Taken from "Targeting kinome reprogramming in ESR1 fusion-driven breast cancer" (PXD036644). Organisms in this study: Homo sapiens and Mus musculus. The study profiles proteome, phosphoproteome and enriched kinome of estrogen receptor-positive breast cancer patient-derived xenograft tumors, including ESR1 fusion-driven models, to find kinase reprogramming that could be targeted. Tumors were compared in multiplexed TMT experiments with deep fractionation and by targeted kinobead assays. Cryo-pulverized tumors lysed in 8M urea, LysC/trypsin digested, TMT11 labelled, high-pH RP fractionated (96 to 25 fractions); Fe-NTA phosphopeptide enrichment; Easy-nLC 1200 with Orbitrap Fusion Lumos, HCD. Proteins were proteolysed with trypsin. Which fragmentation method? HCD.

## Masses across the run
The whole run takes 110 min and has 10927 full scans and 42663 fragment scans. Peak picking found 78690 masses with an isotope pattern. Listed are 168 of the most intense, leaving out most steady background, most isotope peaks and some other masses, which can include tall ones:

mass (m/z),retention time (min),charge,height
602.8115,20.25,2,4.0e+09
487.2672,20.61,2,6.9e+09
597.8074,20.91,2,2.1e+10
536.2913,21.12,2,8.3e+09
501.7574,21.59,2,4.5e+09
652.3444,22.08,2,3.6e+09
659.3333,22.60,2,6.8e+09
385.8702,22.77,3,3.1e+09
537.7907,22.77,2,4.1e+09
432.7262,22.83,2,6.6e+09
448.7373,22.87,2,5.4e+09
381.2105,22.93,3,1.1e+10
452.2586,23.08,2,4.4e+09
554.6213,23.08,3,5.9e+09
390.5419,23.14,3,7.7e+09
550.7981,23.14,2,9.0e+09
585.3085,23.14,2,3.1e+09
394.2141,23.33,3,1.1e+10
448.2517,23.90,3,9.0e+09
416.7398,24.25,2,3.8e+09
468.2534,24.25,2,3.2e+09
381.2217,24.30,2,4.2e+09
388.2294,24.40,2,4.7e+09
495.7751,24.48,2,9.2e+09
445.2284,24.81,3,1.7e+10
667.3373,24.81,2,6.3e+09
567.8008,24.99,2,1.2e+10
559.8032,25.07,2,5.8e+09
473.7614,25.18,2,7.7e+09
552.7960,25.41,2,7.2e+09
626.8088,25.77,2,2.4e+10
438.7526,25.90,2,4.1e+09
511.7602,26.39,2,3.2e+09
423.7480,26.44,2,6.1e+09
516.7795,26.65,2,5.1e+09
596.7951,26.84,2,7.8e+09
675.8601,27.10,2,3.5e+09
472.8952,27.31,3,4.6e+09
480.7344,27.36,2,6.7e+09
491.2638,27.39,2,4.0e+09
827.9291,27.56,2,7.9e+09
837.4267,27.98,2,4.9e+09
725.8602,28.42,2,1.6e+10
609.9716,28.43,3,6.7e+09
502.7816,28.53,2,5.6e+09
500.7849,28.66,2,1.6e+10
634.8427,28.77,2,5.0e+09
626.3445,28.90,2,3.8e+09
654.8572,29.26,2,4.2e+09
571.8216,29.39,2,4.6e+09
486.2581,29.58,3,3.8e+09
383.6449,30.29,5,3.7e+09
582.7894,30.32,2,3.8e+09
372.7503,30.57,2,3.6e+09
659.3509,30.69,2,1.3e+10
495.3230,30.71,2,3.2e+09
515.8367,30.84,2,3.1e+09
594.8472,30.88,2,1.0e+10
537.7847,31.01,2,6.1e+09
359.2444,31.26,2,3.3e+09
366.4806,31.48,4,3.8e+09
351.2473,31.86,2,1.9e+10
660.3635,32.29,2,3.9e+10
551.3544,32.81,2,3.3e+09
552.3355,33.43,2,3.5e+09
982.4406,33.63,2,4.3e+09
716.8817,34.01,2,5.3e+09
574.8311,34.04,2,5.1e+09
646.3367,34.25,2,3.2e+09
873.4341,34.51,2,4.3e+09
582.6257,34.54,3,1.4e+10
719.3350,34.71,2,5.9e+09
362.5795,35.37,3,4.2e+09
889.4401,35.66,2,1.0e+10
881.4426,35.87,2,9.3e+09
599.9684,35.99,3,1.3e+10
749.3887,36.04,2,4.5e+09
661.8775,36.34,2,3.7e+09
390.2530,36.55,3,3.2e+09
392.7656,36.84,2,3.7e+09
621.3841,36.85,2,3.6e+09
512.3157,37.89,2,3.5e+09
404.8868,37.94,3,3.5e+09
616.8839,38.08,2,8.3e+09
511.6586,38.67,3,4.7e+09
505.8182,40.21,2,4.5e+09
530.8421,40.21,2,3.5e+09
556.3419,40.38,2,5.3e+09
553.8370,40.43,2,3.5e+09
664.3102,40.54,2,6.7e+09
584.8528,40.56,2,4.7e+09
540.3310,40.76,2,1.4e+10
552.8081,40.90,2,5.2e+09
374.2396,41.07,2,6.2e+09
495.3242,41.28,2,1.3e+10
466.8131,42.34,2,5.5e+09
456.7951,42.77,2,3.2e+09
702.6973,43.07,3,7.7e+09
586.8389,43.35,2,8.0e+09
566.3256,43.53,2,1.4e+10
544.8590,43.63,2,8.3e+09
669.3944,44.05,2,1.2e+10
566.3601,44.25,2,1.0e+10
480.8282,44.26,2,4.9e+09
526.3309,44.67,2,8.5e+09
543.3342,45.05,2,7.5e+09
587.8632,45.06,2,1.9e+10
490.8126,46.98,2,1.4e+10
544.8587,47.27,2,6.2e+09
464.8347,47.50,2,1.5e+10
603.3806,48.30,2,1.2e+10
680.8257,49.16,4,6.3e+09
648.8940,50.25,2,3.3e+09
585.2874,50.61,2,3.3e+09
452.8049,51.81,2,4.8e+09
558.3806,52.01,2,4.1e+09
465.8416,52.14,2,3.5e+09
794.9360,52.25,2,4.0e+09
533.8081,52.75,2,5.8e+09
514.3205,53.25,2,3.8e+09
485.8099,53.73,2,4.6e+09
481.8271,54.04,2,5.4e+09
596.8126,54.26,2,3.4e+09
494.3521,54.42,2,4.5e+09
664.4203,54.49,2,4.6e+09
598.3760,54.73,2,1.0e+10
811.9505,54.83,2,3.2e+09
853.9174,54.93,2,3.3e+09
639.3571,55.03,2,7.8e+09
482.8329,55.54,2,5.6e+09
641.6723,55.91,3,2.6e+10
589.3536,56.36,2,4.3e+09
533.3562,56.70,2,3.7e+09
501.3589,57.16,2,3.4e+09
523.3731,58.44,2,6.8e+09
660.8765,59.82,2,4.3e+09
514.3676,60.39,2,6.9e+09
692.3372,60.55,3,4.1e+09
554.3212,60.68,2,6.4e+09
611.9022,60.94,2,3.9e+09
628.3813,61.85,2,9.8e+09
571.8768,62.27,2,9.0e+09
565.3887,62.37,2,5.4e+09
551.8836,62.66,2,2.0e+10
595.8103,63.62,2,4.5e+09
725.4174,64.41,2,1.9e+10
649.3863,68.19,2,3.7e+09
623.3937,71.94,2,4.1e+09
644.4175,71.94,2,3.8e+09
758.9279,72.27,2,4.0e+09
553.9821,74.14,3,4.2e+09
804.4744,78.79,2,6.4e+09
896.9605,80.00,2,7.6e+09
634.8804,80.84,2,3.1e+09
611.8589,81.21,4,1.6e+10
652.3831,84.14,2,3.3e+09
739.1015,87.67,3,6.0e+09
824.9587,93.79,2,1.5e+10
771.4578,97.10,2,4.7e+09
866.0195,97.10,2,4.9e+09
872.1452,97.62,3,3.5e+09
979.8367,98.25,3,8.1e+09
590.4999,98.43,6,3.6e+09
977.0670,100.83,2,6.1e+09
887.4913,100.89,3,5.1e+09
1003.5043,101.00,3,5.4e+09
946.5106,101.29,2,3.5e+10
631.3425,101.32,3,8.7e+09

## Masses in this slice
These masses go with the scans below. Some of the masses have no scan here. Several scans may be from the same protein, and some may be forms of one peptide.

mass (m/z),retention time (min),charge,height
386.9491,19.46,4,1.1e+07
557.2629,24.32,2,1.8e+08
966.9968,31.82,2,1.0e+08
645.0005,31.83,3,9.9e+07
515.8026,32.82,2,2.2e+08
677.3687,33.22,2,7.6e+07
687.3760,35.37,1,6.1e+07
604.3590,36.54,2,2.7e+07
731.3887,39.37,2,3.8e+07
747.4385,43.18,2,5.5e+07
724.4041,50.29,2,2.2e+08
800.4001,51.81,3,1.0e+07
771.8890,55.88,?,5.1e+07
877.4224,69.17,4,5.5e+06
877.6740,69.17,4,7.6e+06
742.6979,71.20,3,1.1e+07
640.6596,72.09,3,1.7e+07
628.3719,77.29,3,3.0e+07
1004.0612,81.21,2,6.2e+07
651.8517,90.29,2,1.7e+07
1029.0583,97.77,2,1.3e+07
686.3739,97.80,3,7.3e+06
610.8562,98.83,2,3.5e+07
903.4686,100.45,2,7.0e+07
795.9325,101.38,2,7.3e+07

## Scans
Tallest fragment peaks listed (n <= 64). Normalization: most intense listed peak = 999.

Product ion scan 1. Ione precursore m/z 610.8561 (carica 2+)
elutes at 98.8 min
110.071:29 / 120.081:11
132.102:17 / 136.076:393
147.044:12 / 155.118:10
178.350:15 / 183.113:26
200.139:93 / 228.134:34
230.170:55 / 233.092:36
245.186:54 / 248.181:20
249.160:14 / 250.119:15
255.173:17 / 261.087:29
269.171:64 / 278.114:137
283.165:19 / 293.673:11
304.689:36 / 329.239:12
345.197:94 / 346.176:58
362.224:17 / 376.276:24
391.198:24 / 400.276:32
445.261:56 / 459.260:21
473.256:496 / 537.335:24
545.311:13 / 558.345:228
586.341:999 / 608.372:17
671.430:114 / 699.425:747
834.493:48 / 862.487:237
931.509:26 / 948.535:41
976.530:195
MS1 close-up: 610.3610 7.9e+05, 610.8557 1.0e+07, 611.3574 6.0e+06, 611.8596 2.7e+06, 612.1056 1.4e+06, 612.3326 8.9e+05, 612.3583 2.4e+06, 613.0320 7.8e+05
ID: (tmt)-DQLIYNLL
Estimated probability: 0.99
Could also be: nothing close
Protein: L-lactate dehydrogenase A chain (LDHA, P00338)
Fragment ions: b3+ 586.341, b4+ 699.425, b2+ 473.256, imm Y 136.076, b5+ 862.487, a3+ 558.345, b6+ 976.530, internal YN 278.114, a4+ 671.430, b1+ 345.197, internal NL-CO 200.139, a2+ 445.261, cleaved tag 230.170, y2+ 245.186, a5+ 834.493, a6+ 948.535, internal NL 228.134, internal IYN 391.198, y1+ 132.102, internal YN-CO 250.119

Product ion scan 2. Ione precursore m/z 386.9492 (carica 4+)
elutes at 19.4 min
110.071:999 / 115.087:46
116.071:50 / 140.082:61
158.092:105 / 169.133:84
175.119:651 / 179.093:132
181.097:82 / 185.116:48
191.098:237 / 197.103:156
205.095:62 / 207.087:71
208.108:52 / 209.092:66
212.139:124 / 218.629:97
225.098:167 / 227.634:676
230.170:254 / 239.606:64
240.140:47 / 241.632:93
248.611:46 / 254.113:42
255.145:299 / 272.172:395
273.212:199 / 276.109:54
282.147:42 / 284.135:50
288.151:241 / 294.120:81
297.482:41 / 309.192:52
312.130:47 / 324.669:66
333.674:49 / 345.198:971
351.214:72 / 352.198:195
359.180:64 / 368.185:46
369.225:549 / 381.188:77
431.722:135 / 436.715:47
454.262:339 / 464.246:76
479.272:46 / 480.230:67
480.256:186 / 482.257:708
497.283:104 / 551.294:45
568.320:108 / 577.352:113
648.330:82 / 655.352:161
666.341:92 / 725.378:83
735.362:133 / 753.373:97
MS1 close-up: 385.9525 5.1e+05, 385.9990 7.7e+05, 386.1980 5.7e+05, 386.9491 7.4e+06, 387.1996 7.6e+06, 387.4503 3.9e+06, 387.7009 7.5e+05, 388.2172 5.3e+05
ID: (tmt)-DHPSSHSAQPPR
Estimated probability: 0.99
Could also be: nothing close
Protein: Transforming acidic coiled-coil-containing protein 2 (TACC2, O95359)
Fragment ions: imm H 110.071, b1+ 345.198, b2+ 482.257, y1+ 175.119, y3+ 369.225, y2+ 272.172, a2+ 454.262, y2-NH3+ 255.145, cleaved tag 230.170, y3-NH3+ 352.198, y4-NH3+ 480.256, internal SH 225.098, y6+ 655.352, internal SH-CO 197.103, b5-H2O+ 735.362, y5+ 568.320, y1-NH3+ 158.092, y4+ 497.283, b5+ 753.373, b2++ 241.632, b4+ 666.341, a5+ 725.378, b4-H2O+ 648.330, internal SSH-H2O 294.120, b2-H2O+ 464.246, y3-H2O+ 351.214, internal SH-H2O 207.087, b7-H2O++ 480.230, b4-H2O++ 324.669, b4++ 333.674, y3++ 185.116, b6-H2O++ 436.715, internal SSH 312.130, y4-H2O+ 479.272, b5-H2O++ 368.185, y5-NH3+ 551.294, b6+++ 297.482

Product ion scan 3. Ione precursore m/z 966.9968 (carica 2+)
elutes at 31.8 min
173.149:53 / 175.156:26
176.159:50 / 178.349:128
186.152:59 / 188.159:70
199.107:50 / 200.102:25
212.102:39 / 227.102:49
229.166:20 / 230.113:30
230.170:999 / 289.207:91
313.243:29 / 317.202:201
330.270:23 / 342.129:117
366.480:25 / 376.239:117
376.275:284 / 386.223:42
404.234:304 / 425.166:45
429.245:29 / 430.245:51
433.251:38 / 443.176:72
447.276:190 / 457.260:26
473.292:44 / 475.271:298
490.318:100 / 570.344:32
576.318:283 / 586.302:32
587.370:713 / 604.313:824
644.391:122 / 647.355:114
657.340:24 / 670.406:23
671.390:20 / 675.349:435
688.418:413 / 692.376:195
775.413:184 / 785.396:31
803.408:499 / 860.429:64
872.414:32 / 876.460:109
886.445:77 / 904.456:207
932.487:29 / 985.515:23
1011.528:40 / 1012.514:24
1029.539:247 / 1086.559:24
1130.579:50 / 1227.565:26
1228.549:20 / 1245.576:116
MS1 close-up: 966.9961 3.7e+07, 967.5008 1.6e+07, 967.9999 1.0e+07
ID: (tmt)-SSAEAQTPEDTPNK(tmt)
Estimated probability: 0.99
Could also be: nothing close
Protein: Trans-Golgi network integral membrane protein 2 (TGOLN2, O43493)
Fragment ions: cleaved tag 230.170, b4+ 604.313, y3+ 587.370, b6+ 803.408, b5+ 675.349, y4+ 688.418, b2+ 404.234, b3+ 475.271, y1+ 376.275, a4+ 576.318, y7+ 1029.539, b7+ 904.456, b1+ 317.202, a3+ 447.276, a6+ 775.413, internal PED 342.129, a2+ 376.239, b10+ 1245.576, a5+ 647.355, a7+ 876.460, y2+ 490.318, a1+ 289.207, b7-H2O+ 886.445, internal TPED 443.176, internal TP 199.107, y8+ 1130.579, internal PE 227.102, y2-NH3+ 473.292, b2-H2O+ 386.223, y7-H2O+ 1011.528, internal PN 212.102, b4-H2O+ 586.302, y3-NH3+ 570.344, b6-H2O+ 785.396, internal QT 230.113, y6+ 932.487, b3-H2O+ 457.260, b10-H2O+ 1227.565, internal AQ 200.102, y7-NH3+ 1012.514, b5-H2O+ 657.340, y4-H2O+ 670.406, b10-NH3+ 1228.549, y4-NH3+ 671.390

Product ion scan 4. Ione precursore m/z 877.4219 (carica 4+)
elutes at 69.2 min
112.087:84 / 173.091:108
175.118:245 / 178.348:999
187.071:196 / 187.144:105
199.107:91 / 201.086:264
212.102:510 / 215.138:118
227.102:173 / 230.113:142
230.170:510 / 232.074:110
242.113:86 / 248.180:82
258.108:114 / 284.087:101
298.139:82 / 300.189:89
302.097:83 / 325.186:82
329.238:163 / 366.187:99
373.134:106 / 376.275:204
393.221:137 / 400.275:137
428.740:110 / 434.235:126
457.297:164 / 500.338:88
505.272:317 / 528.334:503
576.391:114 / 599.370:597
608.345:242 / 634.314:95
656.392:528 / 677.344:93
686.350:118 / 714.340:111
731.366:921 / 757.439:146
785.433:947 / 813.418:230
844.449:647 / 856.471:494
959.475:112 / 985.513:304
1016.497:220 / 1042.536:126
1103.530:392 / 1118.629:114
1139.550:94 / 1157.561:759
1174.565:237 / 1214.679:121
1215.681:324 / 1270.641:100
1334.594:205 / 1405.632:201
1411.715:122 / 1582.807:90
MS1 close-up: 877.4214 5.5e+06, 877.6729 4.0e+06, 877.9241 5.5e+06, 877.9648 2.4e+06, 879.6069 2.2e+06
ID: (tmt)-VAGAAGEAEGDITLSTAETQAC(cam)ASGDLPEAGTTR
Estimated probability: 0.99
Could also be: nothing close
Protein: Transforming acidic coiled-coil-containing protein 2 (TACC2, O95359)
Fragment ions: b7+ 785.433, y7+ 731.366, b11+ 1157.561, y8+ 844.449, b5+ 599.370, b6+ 656.392, internal TQ-H2O 212.102, cleaved tag 230.170, b4+ 528.334, b8+ 856.471, y11+ 1103.530, y5+ 505.272, b9+ 985.513, internal EA 201.086, y1+ 175.118, y12+ 1174.565, y10+ 1016.497, y13+ 1334.594, y14+ 1405.632, internal GE 187.071, internal PE 227.102, b3+ 457.297, b1+ 329.238, a7+ 757.439, internal TQ 230.113, b2+ 400.275, b10+ 1042.536, y4+ 434.235, internal IT 215.138, internal AGE 258.108, y9+ 959.475, y7-NH3+ 714.340, internal AC(cam) 232.074, internal TA 173.091, internal AEGD 373.134, internal IT-CO 187.144, internal EGD-H2O 284.087, b12+ 1270.641, y7++ 366.187, y6+ 634.314, b11-H2O+ 1139.550, internal PE-CO 199.107, a4+ 500.338, imm R-NH3 112.087, internal EGD 302.097, internal PEA 298.139

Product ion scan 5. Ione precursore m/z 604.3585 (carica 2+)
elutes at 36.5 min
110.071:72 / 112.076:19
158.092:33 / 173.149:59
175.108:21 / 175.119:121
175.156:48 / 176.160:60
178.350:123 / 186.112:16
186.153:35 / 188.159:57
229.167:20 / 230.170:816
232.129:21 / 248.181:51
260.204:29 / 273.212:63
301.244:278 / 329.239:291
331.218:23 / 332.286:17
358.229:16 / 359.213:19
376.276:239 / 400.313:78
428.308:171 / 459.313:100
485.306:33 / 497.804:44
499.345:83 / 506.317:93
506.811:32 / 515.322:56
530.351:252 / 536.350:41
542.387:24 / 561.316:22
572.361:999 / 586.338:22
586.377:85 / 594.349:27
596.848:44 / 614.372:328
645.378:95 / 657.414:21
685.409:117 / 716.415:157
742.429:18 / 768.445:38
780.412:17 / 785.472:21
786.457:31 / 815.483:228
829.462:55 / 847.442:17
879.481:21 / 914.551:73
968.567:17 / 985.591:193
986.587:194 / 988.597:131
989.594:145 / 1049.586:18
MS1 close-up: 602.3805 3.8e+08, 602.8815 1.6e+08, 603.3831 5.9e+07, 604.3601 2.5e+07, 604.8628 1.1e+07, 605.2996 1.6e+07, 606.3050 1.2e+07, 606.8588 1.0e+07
ID: (tmt)-VVADAM(ox)K(tmt)
Estimated probability: 0.99
Could also be: nothing close
Protein: Unconventional myosin-Id (MYO1D, O94832)
Fragment ions: precursor-CH4SO++ 572.361, cleaved tag 230.170, b4+ 614.372, b1+ 329.239, a1+ 301.244, y3-CH4SO+ 530.351, y1+ 376.276, y6-CH4SO+ 815.483, b2+ 428.308, y5-CH4SO+ 716.415, b5+ 685.409, y2-CH4SO+ 459.313, y4-CH4SO+ 645.378, a4+ 586.377, b3+ 499.345, a2+ 400.313, b6-CH4SO+ 768.445, y3+ 594.349, y6+ 879.481, a5+ 657.414, y5+ 780.412

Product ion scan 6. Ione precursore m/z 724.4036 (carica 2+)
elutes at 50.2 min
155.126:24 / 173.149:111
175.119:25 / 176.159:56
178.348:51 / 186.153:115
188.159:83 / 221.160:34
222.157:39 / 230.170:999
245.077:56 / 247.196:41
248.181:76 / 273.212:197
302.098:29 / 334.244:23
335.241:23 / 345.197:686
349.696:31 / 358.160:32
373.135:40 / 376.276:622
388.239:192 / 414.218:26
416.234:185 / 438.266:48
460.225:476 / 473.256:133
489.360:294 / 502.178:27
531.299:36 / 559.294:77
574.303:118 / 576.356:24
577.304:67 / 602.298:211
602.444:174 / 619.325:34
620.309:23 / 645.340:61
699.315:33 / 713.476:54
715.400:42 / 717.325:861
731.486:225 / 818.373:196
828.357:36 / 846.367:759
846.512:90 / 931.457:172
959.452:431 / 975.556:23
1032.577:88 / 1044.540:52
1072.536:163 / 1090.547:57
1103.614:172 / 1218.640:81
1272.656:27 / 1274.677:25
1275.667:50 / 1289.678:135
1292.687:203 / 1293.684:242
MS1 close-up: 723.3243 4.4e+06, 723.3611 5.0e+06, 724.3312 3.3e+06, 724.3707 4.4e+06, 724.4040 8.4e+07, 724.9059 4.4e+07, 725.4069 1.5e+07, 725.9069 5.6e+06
ID: (tmt)-DAGEDELLK(tmt)
Estimated probability: 0.99
Could also be: nothing close
Protein: Ras GTPase-activating-like protein IQGAP1 (IQGAP1, P46940)
Fragment ions: cleaved tag 230.170, b5+ 717.325, b6+ 846.367, b1+ 345.197, y1+ 376.276, b7+ 959.452, y2+ 489.360, y4+ 731.486, b4+ 602.298, a6+ 818.373, a2+ 388.239, b2+ 416.234, y3+ 602.444, y8+ 1103.614, a7+ 931.457, b8+ 1072.536, b3+ 473.256, a4+ 574.303, y5+ 846.512, y7+ 1032.577, internal ED 245.077, y4-H2O+ 713.476, a8+ 1044.540, precursor-H2O++ 715.400, internal AGED 373.135, b6-H2O+ 828.357, b5-H2O+ 699.315, internal DEL 358.160, internal GED 302.098, y6+ 975.556

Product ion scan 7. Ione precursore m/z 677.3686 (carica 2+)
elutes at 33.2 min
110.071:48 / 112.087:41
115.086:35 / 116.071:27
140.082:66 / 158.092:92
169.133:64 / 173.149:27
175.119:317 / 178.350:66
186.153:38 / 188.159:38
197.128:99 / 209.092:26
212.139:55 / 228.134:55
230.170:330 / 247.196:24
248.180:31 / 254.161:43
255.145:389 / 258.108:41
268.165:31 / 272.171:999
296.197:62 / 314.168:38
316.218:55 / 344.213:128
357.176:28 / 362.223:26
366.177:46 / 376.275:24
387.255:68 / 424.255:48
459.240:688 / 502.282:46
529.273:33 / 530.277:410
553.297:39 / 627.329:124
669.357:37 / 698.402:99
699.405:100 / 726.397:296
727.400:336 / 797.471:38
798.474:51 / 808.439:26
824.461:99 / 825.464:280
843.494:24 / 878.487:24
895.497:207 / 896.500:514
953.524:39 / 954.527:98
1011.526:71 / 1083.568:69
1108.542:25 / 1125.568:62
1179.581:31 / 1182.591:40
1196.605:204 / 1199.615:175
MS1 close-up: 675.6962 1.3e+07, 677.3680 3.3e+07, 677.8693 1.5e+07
ID: (tmt)-NDAPVVQEPR
Estimated probability: 0.99
Could also be: nothing close
Protein: Inactive tyrosine-protein kinase transmembrane receptor ROR1 (ROR1, Q01973) (or a close relative)
Fragment ions: y2+ 272.171, b2+ 459.240, b3+ 530.277, y2-NH3+ 255.145, cleaved tag 230.170, y1+ 175.119, b5+ 726.397, b6+ 825.464, y8+ 895.497, b1+ 344.213, b4+ 627.329, internal PV 197.128, a5+ 698.402, y7+ 824.461, y1-NH3+ 158.092, internal PV-CO 169.133, internal PVV 296.197, internal VQ 228.134, a1+ 316.218, internal PVVQ 424.255, a3+ 502.282, y2-H2O+ 254.161, internal QE 258.108, imm R-NH3 112.087, b7+ 953.524, internal PVVQE 553.297, a6+ 797.471, y4+ 529.273, internal APV 268.165, internal VQE 357.176, b6-NH3+ 808.439

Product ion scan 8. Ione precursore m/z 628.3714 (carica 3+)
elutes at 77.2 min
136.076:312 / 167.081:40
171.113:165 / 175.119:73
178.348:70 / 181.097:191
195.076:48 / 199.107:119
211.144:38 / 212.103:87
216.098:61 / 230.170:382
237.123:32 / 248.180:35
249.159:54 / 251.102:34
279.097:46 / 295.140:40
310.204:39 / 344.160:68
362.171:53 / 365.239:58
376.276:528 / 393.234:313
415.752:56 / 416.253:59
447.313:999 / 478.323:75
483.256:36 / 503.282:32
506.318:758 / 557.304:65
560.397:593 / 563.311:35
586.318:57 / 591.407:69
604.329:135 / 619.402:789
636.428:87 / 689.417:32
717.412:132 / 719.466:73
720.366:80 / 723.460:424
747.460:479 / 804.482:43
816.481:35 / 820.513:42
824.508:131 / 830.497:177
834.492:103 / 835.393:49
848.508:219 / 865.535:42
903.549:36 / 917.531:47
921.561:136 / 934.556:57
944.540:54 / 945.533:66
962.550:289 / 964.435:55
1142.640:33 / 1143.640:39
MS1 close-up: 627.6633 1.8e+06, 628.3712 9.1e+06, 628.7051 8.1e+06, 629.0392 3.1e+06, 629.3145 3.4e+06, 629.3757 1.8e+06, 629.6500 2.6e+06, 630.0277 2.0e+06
ID: (tmt)-YLLQTNPTYLAK(tmt)
Estimated probability: 0.99
Could also be: nothing close
Protein: Ras GTPase-activating-like protein IQGAP1 (IQGAP1, P46940)
Fragment ions: y2+ 447.313, b3+ 619.402, b2+ 506.318, y3+ 560.397, y1+ 376.276, b4+ 747.460, y4+ 723.460, cleaved tag 230.170, b1+ 393.234, imm Y 136.076, b6+ 962.550, b5+ 848.508, internal PT-H2O 181.097, b5-H2O+ 830.497, internal PT-CO 171.113, y6+ 921.561, y5+ 824.508, internal PT 199.107, internal NP 212.103, a2+ 478.323, a4+ 719.466, a3+ 591.407, internal PTY-H2O 344.160, b6-NH3+ 945.533, internal TN 216.098, a1+ 365.239, a6+ 934.556, b6-H2O+ 944.540, internal PTY 362.171, a5+ 820.513, b8-H2O+ isotope 1143.640, y6-H2O+ 903.549, b8-H2O+ 1142.640

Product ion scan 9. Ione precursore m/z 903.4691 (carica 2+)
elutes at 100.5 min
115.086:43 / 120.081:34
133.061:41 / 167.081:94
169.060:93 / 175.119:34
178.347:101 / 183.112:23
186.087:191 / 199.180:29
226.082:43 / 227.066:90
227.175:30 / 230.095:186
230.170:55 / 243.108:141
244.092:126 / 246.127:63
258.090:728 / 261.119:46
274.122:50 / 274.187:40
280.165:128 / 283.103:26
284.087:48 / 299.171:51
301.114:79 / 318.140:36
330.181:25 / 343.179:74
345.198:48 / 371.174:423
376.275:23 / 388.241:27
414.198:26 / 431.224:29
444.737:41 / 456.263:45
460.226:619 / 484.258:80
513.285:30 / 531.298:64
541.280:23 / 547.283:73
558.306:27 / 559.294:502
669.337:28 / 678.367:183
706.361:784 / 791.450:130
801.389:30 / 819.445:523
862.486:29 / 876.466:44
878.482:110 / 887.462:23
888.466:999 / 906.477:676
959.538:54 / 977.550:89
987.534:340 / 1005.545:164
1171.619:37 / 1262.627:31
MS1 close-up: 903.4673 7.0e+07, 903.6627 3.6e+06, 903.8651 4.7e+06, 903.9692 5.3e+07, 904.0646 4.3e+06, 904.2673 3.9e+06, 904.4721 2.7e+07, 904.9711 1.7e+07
ID: (tmt)-DDVFLSVPC(cam)ILGQN
Estimated probability: 0.99
Could also be: nothing close
Protein: L-lactate dehydrogenase A chain (LDHA, P00338)
Fragment ions: b6-H2O+ 888.466, b4+ 706.361, internal PC(cam) 258.090, b6+ 906.477, b2+ 460.226, b5+ 819.445, b3+ 559.294, internal PC(cam)I 371.174, b7-H2O+ 987.534, internal GQ 186.087, internal PC(cam)-CO 230.095, a4+ 678.367, b7+ 1005.545, y2-H2O+ 243.108, a5+ 791.450, y2-NH3+ 244.092, a6+ 878.482, a7+ 977.550, internal PC(cam)IL 484.258, y3-NH3+ 301.114, a3+ 531.298, internal C(cam)I-CO 246.127, cleaved tag 230.170, internal LGQ 299.171, internal C(cam)I 274.122, b1+ 345.198, y2+ 261.119, y1+ 133.061, y3+ 318.140, imm F 120.081, b9+ 1262.627, y7+ 801.389, internal IL 227.175, internal IL-CO 199.180, y4+ 431.224, internal PC(cam)ILGQ 669.337, y4-NH3+ 414.198, b3-H2O+ 541.280

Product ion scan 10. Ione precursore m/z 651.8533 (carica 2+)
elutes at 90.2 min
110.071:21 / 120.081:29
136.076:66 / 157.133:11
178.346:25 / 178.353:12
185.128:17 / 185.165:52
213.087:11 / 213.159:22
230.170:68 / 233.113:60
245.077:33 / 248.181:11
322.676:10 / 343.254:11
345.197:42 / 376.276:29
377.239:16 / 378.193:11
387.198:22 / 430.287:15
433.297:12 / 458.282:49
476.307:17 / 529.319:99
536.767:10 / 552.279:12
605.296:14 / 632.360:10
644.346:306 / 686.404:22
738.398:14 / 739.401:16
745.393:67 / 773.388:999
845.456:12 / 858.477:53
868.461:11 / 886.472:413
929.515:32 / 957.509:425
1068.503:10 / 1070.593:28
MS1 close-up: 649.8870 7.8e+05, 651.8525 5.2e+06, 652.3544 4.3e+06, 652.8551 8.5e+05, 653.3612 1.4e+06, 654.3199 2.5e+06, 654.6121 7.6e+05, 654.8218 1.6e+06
ID: (tmt)-DLADELALVD
Estimated probability: 0.99
Could also be: nothing close
Protein: L-lactate dehydrogenase A chain (LDHA, P00338) (or a close relative)
Fragment ions: b5+ 773.388, b7+ 957.509, b6+ 886.472, b4+ 644.346, b3+ 529.319, cleaved tag 230.170, a5+ 745.393, y2+ 233.113, a6+ 858.477, internal LV-CO 185.165, b2+ 458.282, b1+ 345.197, internal DE 245.077, a7+ 929.515, b8+ 1070.593, internal LV 213.159, internal LA 185.128, a2+ 430.287, internal LA-CO 157.133, b6-H2O+ 868.461

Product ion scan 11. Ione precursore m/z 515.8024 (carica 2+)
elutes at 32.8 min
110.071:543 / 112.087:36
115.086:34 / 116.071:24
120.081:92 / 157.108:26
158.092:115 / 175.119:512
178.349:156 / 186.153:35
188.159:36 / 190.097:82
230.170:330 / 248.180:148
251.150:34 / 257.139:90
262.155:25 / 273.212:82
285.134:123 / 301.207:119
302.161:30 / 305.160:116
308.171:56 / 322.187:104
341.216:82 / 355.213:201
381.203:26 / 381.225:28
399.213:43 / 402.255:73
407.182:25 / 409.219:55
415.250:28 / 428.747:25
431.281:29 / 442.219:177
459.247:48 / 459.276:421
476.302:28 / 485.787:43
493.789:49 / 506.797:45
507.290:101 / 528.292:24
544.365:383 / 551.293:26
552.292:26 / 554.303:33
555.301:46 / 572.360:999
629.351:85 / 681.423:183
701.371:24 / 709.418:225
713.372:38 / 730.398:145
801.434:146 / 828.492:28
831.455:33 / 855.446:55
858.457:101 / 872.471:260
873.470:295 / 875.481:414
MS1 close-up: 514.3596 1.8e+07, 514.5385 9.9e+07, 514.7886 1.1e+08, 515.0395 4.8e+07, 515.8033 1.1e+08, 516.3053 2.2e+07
ID: (tmt)-ATGLHFR
Estimated probability: 0.99
Could also be: nothing close
Protein: Ras GTPase-activating-like protein IQGAP1 (IQGAP1, P46940) (or a close relative)
Fragment ions: b4+ 572.360, imm H 110.071, y1+ 175.119, b3+ 459.276, a4+ 544.365, cleaved tag 230.170, b5+ 709.418, b5++ 355.213, a5+ 681.423, y3-NH3+ 442.219, y6+ 730.398, internal HF 285.134, b1+ 301.207, y2-NH3+ 305.160, y1-NH3+ 158.092, y2+ 322.187, precursor-NH3++ 507.290, imm F 120.081, internal HF-CO 257.139, y5+ 629.351, a1+ 273.212, b2+ 402.255, internal GLH 308.171, internal TGLH 409.219, y3+ 459.247, y4-NH3+ 555.301, precursor-H2O++ 506.797, y6-NH3+ 713.372, imm R-NH3 112.087, internal LH 251.150, a3+ 431.281, y1-H2O+ 157.108, b6++ 428.747

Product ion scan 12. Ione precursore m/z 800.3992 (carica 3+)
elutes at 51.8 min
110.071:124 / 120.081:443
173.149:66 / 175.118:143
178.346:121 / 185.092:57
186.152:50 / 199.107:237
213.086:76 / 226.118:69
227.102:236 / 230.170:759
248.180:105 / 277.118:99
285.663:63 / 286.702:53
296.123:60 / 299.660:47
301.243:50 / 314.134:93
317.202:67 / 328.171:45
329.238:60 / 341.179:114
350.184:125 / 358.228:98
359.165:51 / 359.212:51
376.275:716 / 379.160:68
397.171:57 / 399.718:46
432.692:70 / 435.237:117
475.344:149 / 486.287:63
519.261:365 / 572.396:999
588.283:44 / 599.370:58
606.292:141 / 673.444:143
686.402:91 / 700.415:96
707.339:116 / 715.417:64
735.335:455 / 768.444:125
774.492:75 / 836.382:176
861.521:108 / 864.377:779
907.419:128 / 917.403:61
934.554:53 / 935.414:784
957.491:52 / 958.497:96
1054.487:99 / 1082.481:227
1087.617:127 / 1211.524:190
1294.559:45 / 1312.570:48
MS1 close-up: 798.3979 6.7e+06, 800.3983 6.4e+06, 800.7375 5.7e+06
ID: (tmt)-SSDSEEAFETPESTTPVK(tmt)
Estimated probability: 0.99
Could also be: nothing close
Protein: Transforming acidic coiled-coil-containing protein 2 (TACC2, O95359)
Fragment ions: y3+ 572.396, b7+ 935.414, b6+ 864.377, cleaved tag 230.170, y1+ 376.275, b5+ 735.335, imm F 120.081, b3+ 519.261, internal TP 199.107, internal PE 227.102, b8+ 1082.481, b9+ 1211.524, a6+ 836.382, y2+ 475.344, y4+ 673.444, b4+ 606.292, a7+ 907.419, y8+ 1087.617, a5+ 707.339, y6+ 861.521, a8+ 1054.487, internal FE 277.118, internal PES 314.134, y5+ 774.492, b1+ 317.202, b7-H2O+ 917.403, internal PES-H2O 296.123, y3++ 286.702, b10+ 1312.570, b10-H2O+ 1294.559, b4-H2O+ 588.283

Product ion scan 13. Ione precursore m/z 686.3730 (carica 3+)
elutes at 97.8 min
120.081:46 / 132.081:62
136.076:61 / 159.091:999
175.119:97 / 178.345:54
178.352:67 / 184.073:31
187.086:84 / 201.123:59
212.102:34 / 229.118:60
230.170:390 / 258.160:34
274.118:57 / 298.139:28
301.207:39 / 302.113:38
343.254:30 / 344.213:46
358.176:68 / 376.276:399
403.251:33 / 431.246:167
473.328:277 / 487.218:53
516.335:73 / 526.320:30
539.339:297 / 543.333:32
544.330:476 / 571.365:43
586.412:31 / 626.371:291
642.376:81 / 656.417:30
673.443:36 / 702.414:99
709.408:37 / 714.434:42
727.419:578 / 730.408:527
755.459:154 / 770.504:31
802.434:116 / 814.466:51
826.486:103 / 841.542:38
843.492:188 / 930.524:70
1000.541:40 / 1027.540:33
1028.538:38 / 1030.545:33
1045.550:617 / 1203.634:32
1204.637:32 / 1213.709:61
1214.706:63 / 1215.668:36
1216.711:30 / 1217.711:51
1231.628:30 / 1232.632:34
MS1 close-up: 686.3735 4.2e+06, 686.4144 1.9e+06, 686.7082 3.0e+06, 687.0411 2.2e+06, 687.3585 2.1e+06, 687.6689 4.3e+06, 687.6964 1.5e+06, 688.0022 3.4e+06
ID: (tmt)-NSLWLSDWVTSYK(tmt)
Estimated probability: 0.99
Could also be: nothing close
Protein: Inactive carboxypeptidase-like protein X2 (Cpxm2, Q9D2L5, Mus musculus)
Fragment ions: imm W 159.091, b7+ 1045.550, y4+ 727.419, b4+ 730.408, b3+ 544.330, y1+ 376.276, cleaved tag 230.170, y2+ 539.339, y3+ 626.371, b5+ 843.492, b2+ 431.246, y5+ 826.486, a4+ 702.414, a3+ 516.335, b6+ 930.524, imm Y 136.076, internal SL 201.123, internal DW-CO 274.118, b1+ 344.213, b7-H2O+ isotope 1028.538, internal DW 302.113, y4-H2O+ 709.408, b8+ isotope 1232.632, a2+ 403.251, b7-H2O+ 1027.540, a8+ isotope 1204.637, a8+ 1203.634, b8+ 1231.628, b3-H2O+ 526.320
Likely co-fragmented peptide: (tmt)-LLDGWWVVR (2+), giving y1+ 175.119, b3+ 571.365, y6+ 802.434, b5+ 814.466, b6+ 1000.541, y8+ 1030.545

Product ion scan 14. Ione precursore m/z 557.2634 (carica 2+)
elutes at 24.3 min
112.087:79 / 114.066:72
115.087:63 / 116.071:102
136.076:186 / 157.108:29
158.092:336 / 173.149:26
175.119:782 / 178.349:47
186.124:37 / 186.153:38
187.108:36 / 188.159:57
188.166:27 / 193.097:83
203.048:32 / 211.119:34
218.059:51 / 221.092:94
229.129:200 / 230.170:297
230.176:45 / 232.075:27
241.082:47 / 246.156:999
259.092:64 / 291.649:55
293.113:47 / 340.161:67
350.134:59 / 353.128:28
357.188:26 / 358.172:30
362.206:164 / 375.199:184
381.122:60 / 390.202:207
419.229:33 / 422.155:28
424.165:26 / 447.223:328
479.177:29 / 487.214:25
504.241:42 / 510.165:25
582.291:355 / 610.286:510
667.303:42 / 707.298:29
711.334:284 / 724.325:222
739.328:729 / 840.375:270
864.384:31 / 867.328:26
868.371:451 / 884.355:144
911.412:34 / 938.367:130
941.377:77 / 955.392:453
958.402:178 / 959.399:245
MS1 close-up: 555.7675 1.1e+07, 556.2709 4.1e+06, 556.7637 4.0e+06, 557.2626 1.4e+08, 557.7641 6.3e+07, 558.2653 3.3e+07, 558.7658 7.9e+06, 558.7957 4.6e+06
ID: (tmt)-C(cam)GYNTNR
Estimated probability: 0.40
Could also be: nothing close
Protein: RE1-silencing transcription factor (REST, Q13127), if the peptide is right
Fragment ions: y1+ 175.119, b3+ 610.286, a3+ 582.291, y1-NH3+ 158.092, b2+ 447.223, cleaved tag 230.170, b4+ 724.325, b1+ 390.202, imm Y 136.076, a1+ 362.206, imm R-NH3 112.087, a2+ 419.229, b4-NH3+ 707.298, y1-H2O+ 157.108

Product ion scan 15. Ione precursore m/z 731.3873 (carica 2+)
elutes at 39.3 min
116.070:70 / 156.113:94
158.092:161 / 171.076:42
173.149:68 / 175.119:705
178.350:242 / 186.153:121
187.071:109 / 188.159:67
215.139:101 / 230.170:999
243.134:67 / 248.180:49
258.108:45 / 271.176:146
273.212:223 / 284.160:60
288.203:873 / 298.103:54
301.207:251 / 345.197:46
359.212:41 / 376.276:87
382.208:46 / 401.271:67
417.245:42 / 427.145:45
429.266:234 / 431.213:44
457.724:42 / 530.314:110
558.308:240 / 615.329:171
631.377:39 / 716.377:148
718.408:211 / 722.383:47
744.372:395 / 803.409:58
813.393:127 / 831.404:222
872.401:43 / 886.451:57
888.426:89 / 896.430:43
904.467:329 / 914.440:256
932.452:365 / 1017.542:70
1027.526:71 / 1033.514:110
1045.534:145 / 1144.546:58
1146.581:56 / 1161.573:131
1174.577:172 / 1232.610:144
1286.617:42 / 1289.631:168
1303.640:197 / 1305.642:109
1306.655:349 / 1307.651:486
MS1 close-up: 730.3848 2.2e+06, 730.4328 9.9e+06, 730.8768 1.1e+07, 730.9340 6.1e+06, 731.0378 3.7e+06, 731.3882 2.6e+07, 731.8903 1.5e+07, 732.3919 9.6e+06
ID: (tmt)-AQEGESTLEIR
Estimated probability: 0.99
Could also be: nothing close
Protein: Transforming acidic coiled-coil-containing protein 2 (TACC2, O95359)
Fragment ions: cleaved tag 230.170, y2+ 288.203, y1+ 175.119, b5+ 744.372, b7+ 932.452, y8+ 904.467, b7-H2O+ 914.440, b1+ 301.207, b3+ 558.308, b2+ 429.266, a1+ 273.212, b6+ 831.404, y6+ 718.408, b9+ 1174.577, b4+ 615.329, y1-NH3+ 158.092, a5+ 716.377, y2-NH3+ 271.176, b8+ 1045.534, y10+ 1161.573, b6-H2O+ 813.393, a3+ 530.314, y9+ 1033.514, internal EG 187.071, internal TL 215.139, b8-H2O+ 1027.526, a8+ 1017.542, a2+ 401.271, internal LE 243.134, y10-NH3+ 1144.546, a6+ 803.409, a9+ 1146.581, precursor-H2O++ 722.383, internal QE 258.108, internal ESTL 431.213, y3+ 417.245, y5+ 631.377

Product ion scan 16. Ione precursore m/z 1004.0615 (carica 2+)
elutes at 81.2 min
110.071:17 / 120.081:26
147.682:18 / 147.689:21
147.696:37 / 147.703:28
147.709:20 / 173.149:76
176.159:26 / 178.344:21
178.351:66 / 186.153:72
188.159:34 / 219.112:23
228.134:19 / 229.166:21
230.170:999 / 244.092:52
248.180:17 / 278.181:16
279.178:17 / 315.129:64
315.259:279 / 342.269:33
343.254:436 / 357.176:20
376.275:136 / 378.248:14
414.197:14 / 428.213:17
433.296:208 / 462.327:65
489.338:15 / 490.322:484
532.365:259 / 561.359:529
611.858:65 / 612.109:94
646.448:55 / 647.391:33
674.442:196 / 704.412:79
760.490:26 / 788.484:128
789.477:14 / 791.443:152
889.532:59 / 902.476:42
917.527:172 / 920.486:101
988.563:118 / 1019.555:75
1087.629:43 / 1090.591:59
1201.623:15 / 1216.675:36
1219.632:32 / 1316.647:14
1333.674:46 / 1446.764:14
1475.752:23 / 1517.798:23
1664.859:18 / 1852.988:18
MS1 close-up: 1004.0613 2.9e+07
ID: (tmt)-IFAINEAVESGDVGK(tmt)
Estimated probability: 0.99
Could also be: nothing close
Protein: Ras GTPase-activating-like protein IQGAP1 (IQGAP1, P46940)
Fragment ions: cleaved tag 230.170, b3+ 561.359, b2+ 490.322, b1+ 343.254, a1+ 315.259, y3+ 532.365, y2+ 433.296, b4+ 674.442, b6+ 917.527, y6+ 791.443, y1+ 376.275, b5+ 788.484, b7+ 988.563, y7+ 920.486, y5+ 704.412, y8+ 1019.555, a2+ 462.327, internal NEA 315.129, a6+ 889.532, y9+ 1090.591, a4+ 646.448, internal NE 244.092, y11+ 1333.674, b8+ 1087.629, y7-H2O+ 902.476, b9+ 1216.675, y4+ 647.391, y10+ 1219.632, imm F 120.081, a5+ 760.490, y13+ 1517.798, b12+ 1475.752, internal FA 219.112, internal INE 357.176, internal IN 228.134, y14+ 1664.859, internal AINE 428.213, y10-H2O+ 1201.623, y12+ 1446.764, internal NEAV 414.197, y11-NH3+ 1316.647

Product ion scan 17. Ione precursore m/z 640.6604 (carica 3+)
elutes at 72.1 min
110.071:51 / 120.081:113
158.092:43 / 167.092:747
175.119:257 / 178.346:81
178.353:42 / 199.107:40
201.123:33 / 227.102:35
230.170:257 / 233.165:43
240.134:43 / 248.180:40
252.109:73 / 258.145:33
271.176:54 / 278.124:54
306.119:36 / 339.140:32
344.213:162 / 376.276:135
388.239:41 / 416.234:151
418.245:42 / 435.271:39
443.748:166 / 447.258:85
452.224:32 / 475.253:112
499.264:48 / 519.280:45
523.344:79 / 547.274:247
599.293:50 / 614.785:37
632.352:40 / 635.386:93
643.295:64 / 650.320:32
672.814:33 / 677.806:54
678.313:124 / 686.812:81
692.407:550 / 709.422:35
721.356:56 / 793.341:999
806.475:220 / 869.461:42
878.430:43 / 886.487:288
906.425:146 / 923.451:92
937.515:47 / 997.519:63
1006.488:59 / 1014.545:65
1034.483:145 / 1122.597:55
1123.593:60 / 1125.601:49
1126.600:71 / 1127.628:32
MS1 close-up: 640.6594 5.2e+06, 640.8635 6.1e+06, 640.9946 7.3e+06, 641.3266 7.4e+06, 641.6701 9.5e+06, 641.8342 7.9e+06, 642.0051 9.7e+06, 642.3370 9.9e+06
ID: (tmt)-GEMMDLQH(cam)GSLFLR
Estimated probability: 0.90
Could also be: nothing close
Protein: L-lactate dehydrogenase A chain (LDHA, P00338)
Fragment ions: b5+ 793.341, y6+ 692.407, y7+ 886.487, cleaved tag 230.170, y1+ 175.119, b3+ 547.274, y7++ 443.748, b2+ 416.234, b6+ 906.425, b7+ 1034.483, b4+ 678.313, imm F 120.081, y5+ 635.386, b10++ 686.812, internal H(cam)G 252.109, y8+ 1014.545, b9++ 643.295, y8-NH3+ 997.519, a7+ 1006.488, y2-NH3+ 271.176, b10-H2O++ 677.806, imm H 110.071, y8-NH3++ 499.264, a3+ 519.280, internal GSL-H2O 240.134, a6+ 878.430, y1-NH3+ 158.092, y3-NH3+ 418.245, y7-NH3+ 869.461, a2+ 388.239, y3+ 435.271, b8++ 614.785, internal SL 201.123, internal GSL 258.145, internal H(cam)GSL 452.224, internal H(cam)GS 339.140, a4+ 650.320, y9+ 1127.628

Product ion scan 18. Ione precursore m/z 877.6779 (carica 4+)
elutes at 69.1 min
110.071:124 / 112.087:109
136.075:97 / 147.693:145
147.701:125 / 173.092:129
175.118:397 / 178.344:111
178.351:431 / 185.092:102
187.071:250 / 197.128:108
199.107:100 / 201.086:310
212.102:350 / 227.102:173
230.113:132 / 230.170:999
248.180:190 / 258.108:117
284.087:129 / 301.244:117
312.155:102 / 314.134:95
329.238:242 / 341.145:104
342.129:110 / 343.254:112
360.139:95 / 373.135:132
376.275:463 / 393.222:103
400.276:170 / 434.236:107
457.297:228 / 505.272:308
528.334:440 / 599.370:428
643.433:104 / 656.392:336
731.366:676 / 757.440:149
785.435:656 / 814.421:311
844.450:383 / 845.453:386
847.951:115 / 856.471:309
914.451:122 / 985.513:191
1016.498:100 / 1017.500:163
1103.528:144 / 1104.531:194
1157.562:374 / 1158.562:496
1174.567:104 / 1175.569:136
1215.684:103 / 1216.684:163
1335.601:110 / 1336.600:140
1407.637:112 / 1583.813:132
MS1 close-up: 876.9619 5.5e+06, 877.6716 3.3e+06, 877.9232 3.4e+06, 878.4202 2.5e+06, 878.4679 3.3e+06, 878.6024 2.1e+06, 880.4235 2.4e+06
ID: (tmt)-VAGAAGEAEGDITLSTAETQAC(cam)ASGDLPEAGTTR at M+1
Estimated probability: 0.98
Could also be: nothing close
Protein: Transforming acidic coiled-coil-containing protein 2 (TACC2, O95359)
Fragment ions: cleaved tag 230.170, y7+ 731.366, b7+ 785.435, b11+ isotope 1158.562, b4+ 528.334, b5+ 599.370, y1+ 175.118, y8+ isotope 845.453, y8+ 844.450, b11+ 1157.562, internal TQ-H2O 212.102, b6+ 656.392, internal EA 201.086, b8+ 856.471, y5+ 505.272, internal GE 187.071, b1+ 329.238, b3+ 457.297, y11+ isotope 1104.531, b9+ 985.513, internal PE 227.102, b2+ 400.276, y10+ isotope 1017.500, a7+ 757.440, y11+ 1103.528, y23++ 1175.569, internal TQ 230.113, internal AEGD 373.135, internal TA 173.092, internal AGE 258.108, a1+ 301.244, imm R-NH3 112.087, y4+ 434.236, y12+ 1174.567, y10+ 1016.498, internal PE-CO 199.107

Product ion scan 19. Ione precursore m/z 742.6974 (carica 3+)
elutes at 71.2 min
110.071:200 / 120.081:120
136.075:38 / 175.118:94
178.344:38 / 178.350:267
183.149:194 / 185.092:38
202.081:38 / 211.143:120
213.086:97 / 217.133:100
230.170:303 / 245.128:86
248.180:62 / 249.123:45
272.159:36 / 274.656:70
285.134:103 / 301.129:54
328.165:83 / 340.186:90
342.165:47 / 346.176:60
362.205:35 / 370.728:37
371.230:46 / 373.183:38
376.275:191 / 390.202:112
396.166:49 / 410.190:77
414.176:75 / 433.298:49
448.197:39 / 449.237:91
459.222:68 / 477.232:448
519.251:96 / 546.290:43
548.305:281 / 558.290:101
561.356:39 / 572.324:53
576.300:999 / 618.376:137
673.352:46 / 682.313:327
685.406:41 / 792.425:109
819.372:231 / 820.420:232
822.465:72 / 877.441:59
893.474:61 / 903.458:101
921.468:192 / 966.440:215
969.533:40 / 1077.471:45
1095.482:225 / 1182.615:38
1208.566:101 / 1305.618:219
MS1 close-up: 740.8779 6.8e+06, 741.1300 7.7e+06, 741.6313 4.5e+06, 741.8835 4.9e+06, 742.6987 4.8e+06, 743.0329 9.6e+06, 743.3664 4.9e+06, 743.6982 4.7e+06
ID: (tmt)-C(cam)SVPFTPIEFHYENTR
Estimated probability: 0.99
Could also be: nothing close
Protein: Nuclear RNA export factor 1 (NXF1, Q9UBU9)
Fragment ions: b3+ 576.300, b2+ 477.232, y5+ 682.313, cleaved tag 230.170, a3+ 548.305, b5+ 820.420, y6+ 819.372, y8+ 1095.482, y10+ 1305.618, y7+ 966.440, imm H 110.071, internal PI-CO 183.149, b6+ 921.468, imm F 120.081, internal PI 211.143, b1+ 390.202, a5+ 792.425, internal FH 285.134, y9+ 1208.566, b3-H2O+ 558.290, b6-H2O+ 903.458, internal PF-CO 217.133, y4+ 519.251, y1+ 175.118, a2+ 449.237, internal PIE 340.186, internal PF 245.128, internal PFT-H2O 328.165, y6++ 410.190, internal EFH 414.176, b2-H2O+ 459.222, a6+ 893.474, internal PFT 346.176, internal HY 301.129, internal EFH-H2O 396.166, b4+ 673.352, internal FT 249.123, y8-H2O+ 1077.471, internal FHY 448.197, imm Y 136.075, y3-NH3+ 373.183, a1+ 362.205

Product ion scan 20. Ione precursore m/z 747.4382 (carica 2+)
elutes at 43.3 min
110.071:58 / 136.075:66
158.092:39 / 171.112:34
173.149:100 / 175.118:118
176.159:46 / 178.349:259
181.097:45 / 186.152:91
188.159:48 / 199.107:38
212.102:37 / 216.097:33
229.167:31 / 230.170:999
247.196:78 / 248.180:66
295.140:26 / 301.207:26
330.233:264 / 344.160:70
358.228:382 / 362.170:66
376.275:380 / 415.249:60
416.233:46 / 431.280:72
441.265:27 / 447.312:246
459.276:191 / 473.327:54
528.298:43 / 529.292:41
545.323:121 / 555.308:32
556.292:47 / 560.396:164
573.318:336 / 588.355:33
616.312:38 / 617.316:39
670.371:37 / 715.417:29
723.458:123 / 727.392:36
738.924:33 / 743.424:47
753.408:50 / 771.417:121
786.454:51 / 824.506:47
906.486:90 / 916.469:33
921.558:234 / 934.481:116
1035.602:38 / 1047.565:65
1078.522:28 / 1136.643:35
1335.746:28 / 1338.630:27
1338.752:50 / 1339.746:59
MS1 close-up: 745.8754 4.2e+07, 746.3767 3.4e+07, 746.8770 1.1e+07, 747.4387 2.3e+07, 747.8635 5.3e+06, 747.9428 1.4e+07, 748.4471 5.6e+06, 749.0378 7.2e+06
Against scan 8, the neutral mass is about 389.23 Da lighter. The peaks in common include scan 8's y1+, y2+, y3+, y4+, y5+ and y6+. Shifted by that mass: scan 8's b4+ to 358.228 (b1+ here), b5+ to 459.276 (b2+ here), b6+ to 573.318 (b3+ here).
ID: (tmt)-QTNPTYLAK(tmt)
Estimated probability: 0.99
Could also be: nothing close
Protein: Ras GTPase-activating-like protein IQGAP1 (IQGAP1, P46940)
Fragment ions: cleaved tag 230.170, b1+ 358.228, y1+ 376.275, b3+ 573.318, a1+ 330.233, y2+ 447.312, y6+ 921.558, b2+ 459.276, y3+ 560.396, y4+ 723.458, b5+ 771.417, a3+ 545.323, b6+ 934.481, a6+ 906.486, a2+ 431.280, internal PTY-H2O 344.160, internal PTY 362.170, imm Y 136.075, b7+ 1047.565, b5-H2O+ 753.408, b3-NH3+ 556.292, y5+ 824.506, a5+ 743.424, internal PT-H2O 181.097, y7+ 1035.602, internal PT 199.107, internal NP 212.102, b4+ 670.371, y8+ 1136.643, internal PT-CO 171.112, internal TN 216.097, precursor-NH3++ 738.924, b6-H2O+ 916.469, b3-H2O+ 555.308, b2-H2O+ 441.265

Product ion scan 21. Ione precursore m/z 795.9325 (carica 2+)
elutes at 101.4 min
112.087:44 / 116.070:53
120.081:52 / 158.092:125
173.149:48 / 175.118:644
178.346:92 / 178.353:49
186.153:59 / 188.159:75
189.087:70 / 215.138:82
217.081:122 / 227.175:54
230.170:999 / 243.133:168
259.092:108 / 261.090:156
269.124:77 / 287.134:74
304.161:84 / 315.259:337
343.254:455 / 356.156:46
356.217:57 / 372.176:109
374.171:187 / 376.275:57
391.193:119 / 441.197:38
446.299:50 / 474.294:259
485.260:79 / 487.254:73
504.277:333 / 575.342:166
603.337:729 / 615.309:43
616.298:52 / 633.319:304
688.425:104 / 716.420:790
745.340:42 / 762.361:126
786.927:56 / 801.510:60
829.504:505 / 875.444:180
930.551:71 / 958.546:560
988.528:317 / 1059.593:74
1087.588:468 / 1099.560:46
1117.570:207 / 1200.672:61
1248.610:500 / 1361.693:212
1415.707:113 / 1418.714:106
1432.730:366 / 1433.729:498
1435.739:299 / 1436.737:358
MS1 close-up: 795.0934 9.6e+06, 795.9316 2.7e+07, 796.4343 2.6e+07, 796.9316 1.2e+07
ID: (tmt)-LMELLEEISER
Estimated probability: 0.99
Could also be: nothing close
Protein: N-alpha-acetyltransferase 20 (NAA20, P61599)
Fragment ions: cleaved tag 230.170, b4+ 716.420, b3+ 603.337, y1+ 175.118, b6+ 958.546, b5+ 829.504, y10+ 1248.610, b7+ 1087.588, b1+ 343.254, a1+ 315.259, y4+ 504.277, y8+ 988.528, y5+ 633.319, b2+ 474.294, y9+ 1117.570, internal MEL 374.171, y7+ 875.444, internal EL 243.133, a3+ 575.342, internal ME 261.090, y6+ 762.361, y1-NH3+ 158.092, internal SE 217.081, y3+ 391.193, internal LEE 372.176, internal EE 259.092, a4+ 688.425, y2+ 304.161, internal EL-CO 215.138, internal ELLE 485.260, a7+ 1059.593, y2-NH3+ 287.134, y4-NH3+ 487.254, a6+ 930.551, internal SE-CO 189.087, b8+ 1200.672, a5+ 801.510, internal ELL 356.217, precursor-H2O++ 786.927, internal LL 227.175, y5-NH3+ 616.298, a2+ 446.299, y9-H2O+ 1099.560, imm R-NH3 112.087, y5-H2O+ 615.309, y6-NH3+ 745.340

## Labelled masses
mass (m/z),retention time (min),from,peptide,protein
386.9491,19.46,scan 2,(tmt)-DHPSSHSAQPPR,TACC2
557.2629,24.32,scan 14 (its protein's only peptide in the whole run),(tmt)-C(cam)GYNTNR (only a guess),"REST, if the peptide is right (rests on one peptide)"
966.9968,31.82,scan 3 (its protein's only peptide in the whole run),(tmt)-SSAEAQTPEDTPNK(tmt),TGOLN2 (rests on one peptide)
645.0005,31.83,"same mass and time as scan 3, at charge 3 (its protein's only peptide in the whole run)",(tmt)-SSAEAQTPEDTPNK(tmt),TGOLN2 (rests on one peptide)
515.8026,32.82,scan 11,(tmt)-ATGLHFR,IQGAP1 (or a close relative)
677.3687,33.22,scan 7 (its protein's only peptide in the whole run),(tmt)-NDAPVVQEPR,ROR1 (or a close relative) (rests on one peptide)
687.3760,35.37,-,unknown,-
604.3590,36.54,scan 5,(tmt)-VVADAM(ox)K(tmt),MYO1D
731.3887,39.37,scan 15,(tmt)-AQEGESTLEIR,TACC2
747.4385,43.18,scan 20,(tmt)-QTNPTYLAK(tmt),IQGAP1
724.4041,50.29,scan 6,(tmt)-DAGEDELLK(tmt),IQGAP1
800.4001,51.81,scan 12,(tmt)-SSDSEEAFETPESTTPVK(tmt),TACC2
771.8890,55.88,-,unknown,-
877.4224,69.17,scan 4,(tmt)-VAGAAGEAEGDITLSTAETQAC(cam)ASGDLPEAGTTR,TACC2
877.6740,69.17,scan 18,(tmt)-VAGAAGEAEGDITLSTAETQAC(cam)ASGDLPEAGTTR at M+1,TACC2
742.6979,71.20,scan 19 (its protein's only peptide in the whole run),(tmt)-C(cam)SVPFTPIEFHYENTR,NXF1 (rests on one peptide)
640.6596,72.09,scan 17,(tmt)-GEMMDLQH(cam)GSLFLR,LDHA
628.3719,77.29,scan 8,(tmt)-YLLQTNPTYLAK(tmt),IQGAP1
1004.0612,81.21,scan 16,(tmt)-IFAINEAVESGDVGK(tmt),IQGAP1
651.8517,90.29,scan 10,(tmt)-DLADELALVD,LDHA (or a close relative)
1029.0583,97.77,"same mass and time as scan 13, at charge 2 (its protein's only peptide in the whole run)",(tmt)-NSLWLSDWVTSYK(tmt),Cpxm2 (rests on one peptide)
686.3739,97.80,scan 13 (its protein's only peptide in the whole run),(tmt)-NSLWLSDWVTSYK(tmt),Cpxm2 (rests on one peptide)
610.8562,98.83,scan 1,(tmt)-DQLIYNLL,LDHA
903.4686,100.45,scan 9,(tmt)-DDVFLSVPC(cam)ILGQN,LDHA
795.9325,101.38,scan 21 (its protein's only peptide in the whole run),(tmt)-LMELLEEISER,NAA20 (rests on one peptide)

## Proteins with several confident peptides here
- Scans 1, 9, 10 and 17: 4 peptides of L-lactate dehydrogenase A chain (LDHA, P00338). These scans cover residues 6-13, 43-52, 60-73 and 285-298 of its 332 residues. 1 of the peptides could also come from a close relative.
- Scans 2, 4, 12, 15 and 18: 4 peptides of Transforming acidic coiled-coil-containing protein 2 (TACC2, O95359). These scans cover residues 626-637, 735-745, 1698-1731 and 1946-1963 of its 2948 residues.
- Scans 6, 8, 11, 16 and 20: 5 peptides of Ras GTPase-activating-like protein IQGAP1 (IQGAP1, P46940). These scans cover residues 105-111, 627-641, 977-988 and 1177-1185 of its 1657 residues. 1 of the peptides could also come from a close relative.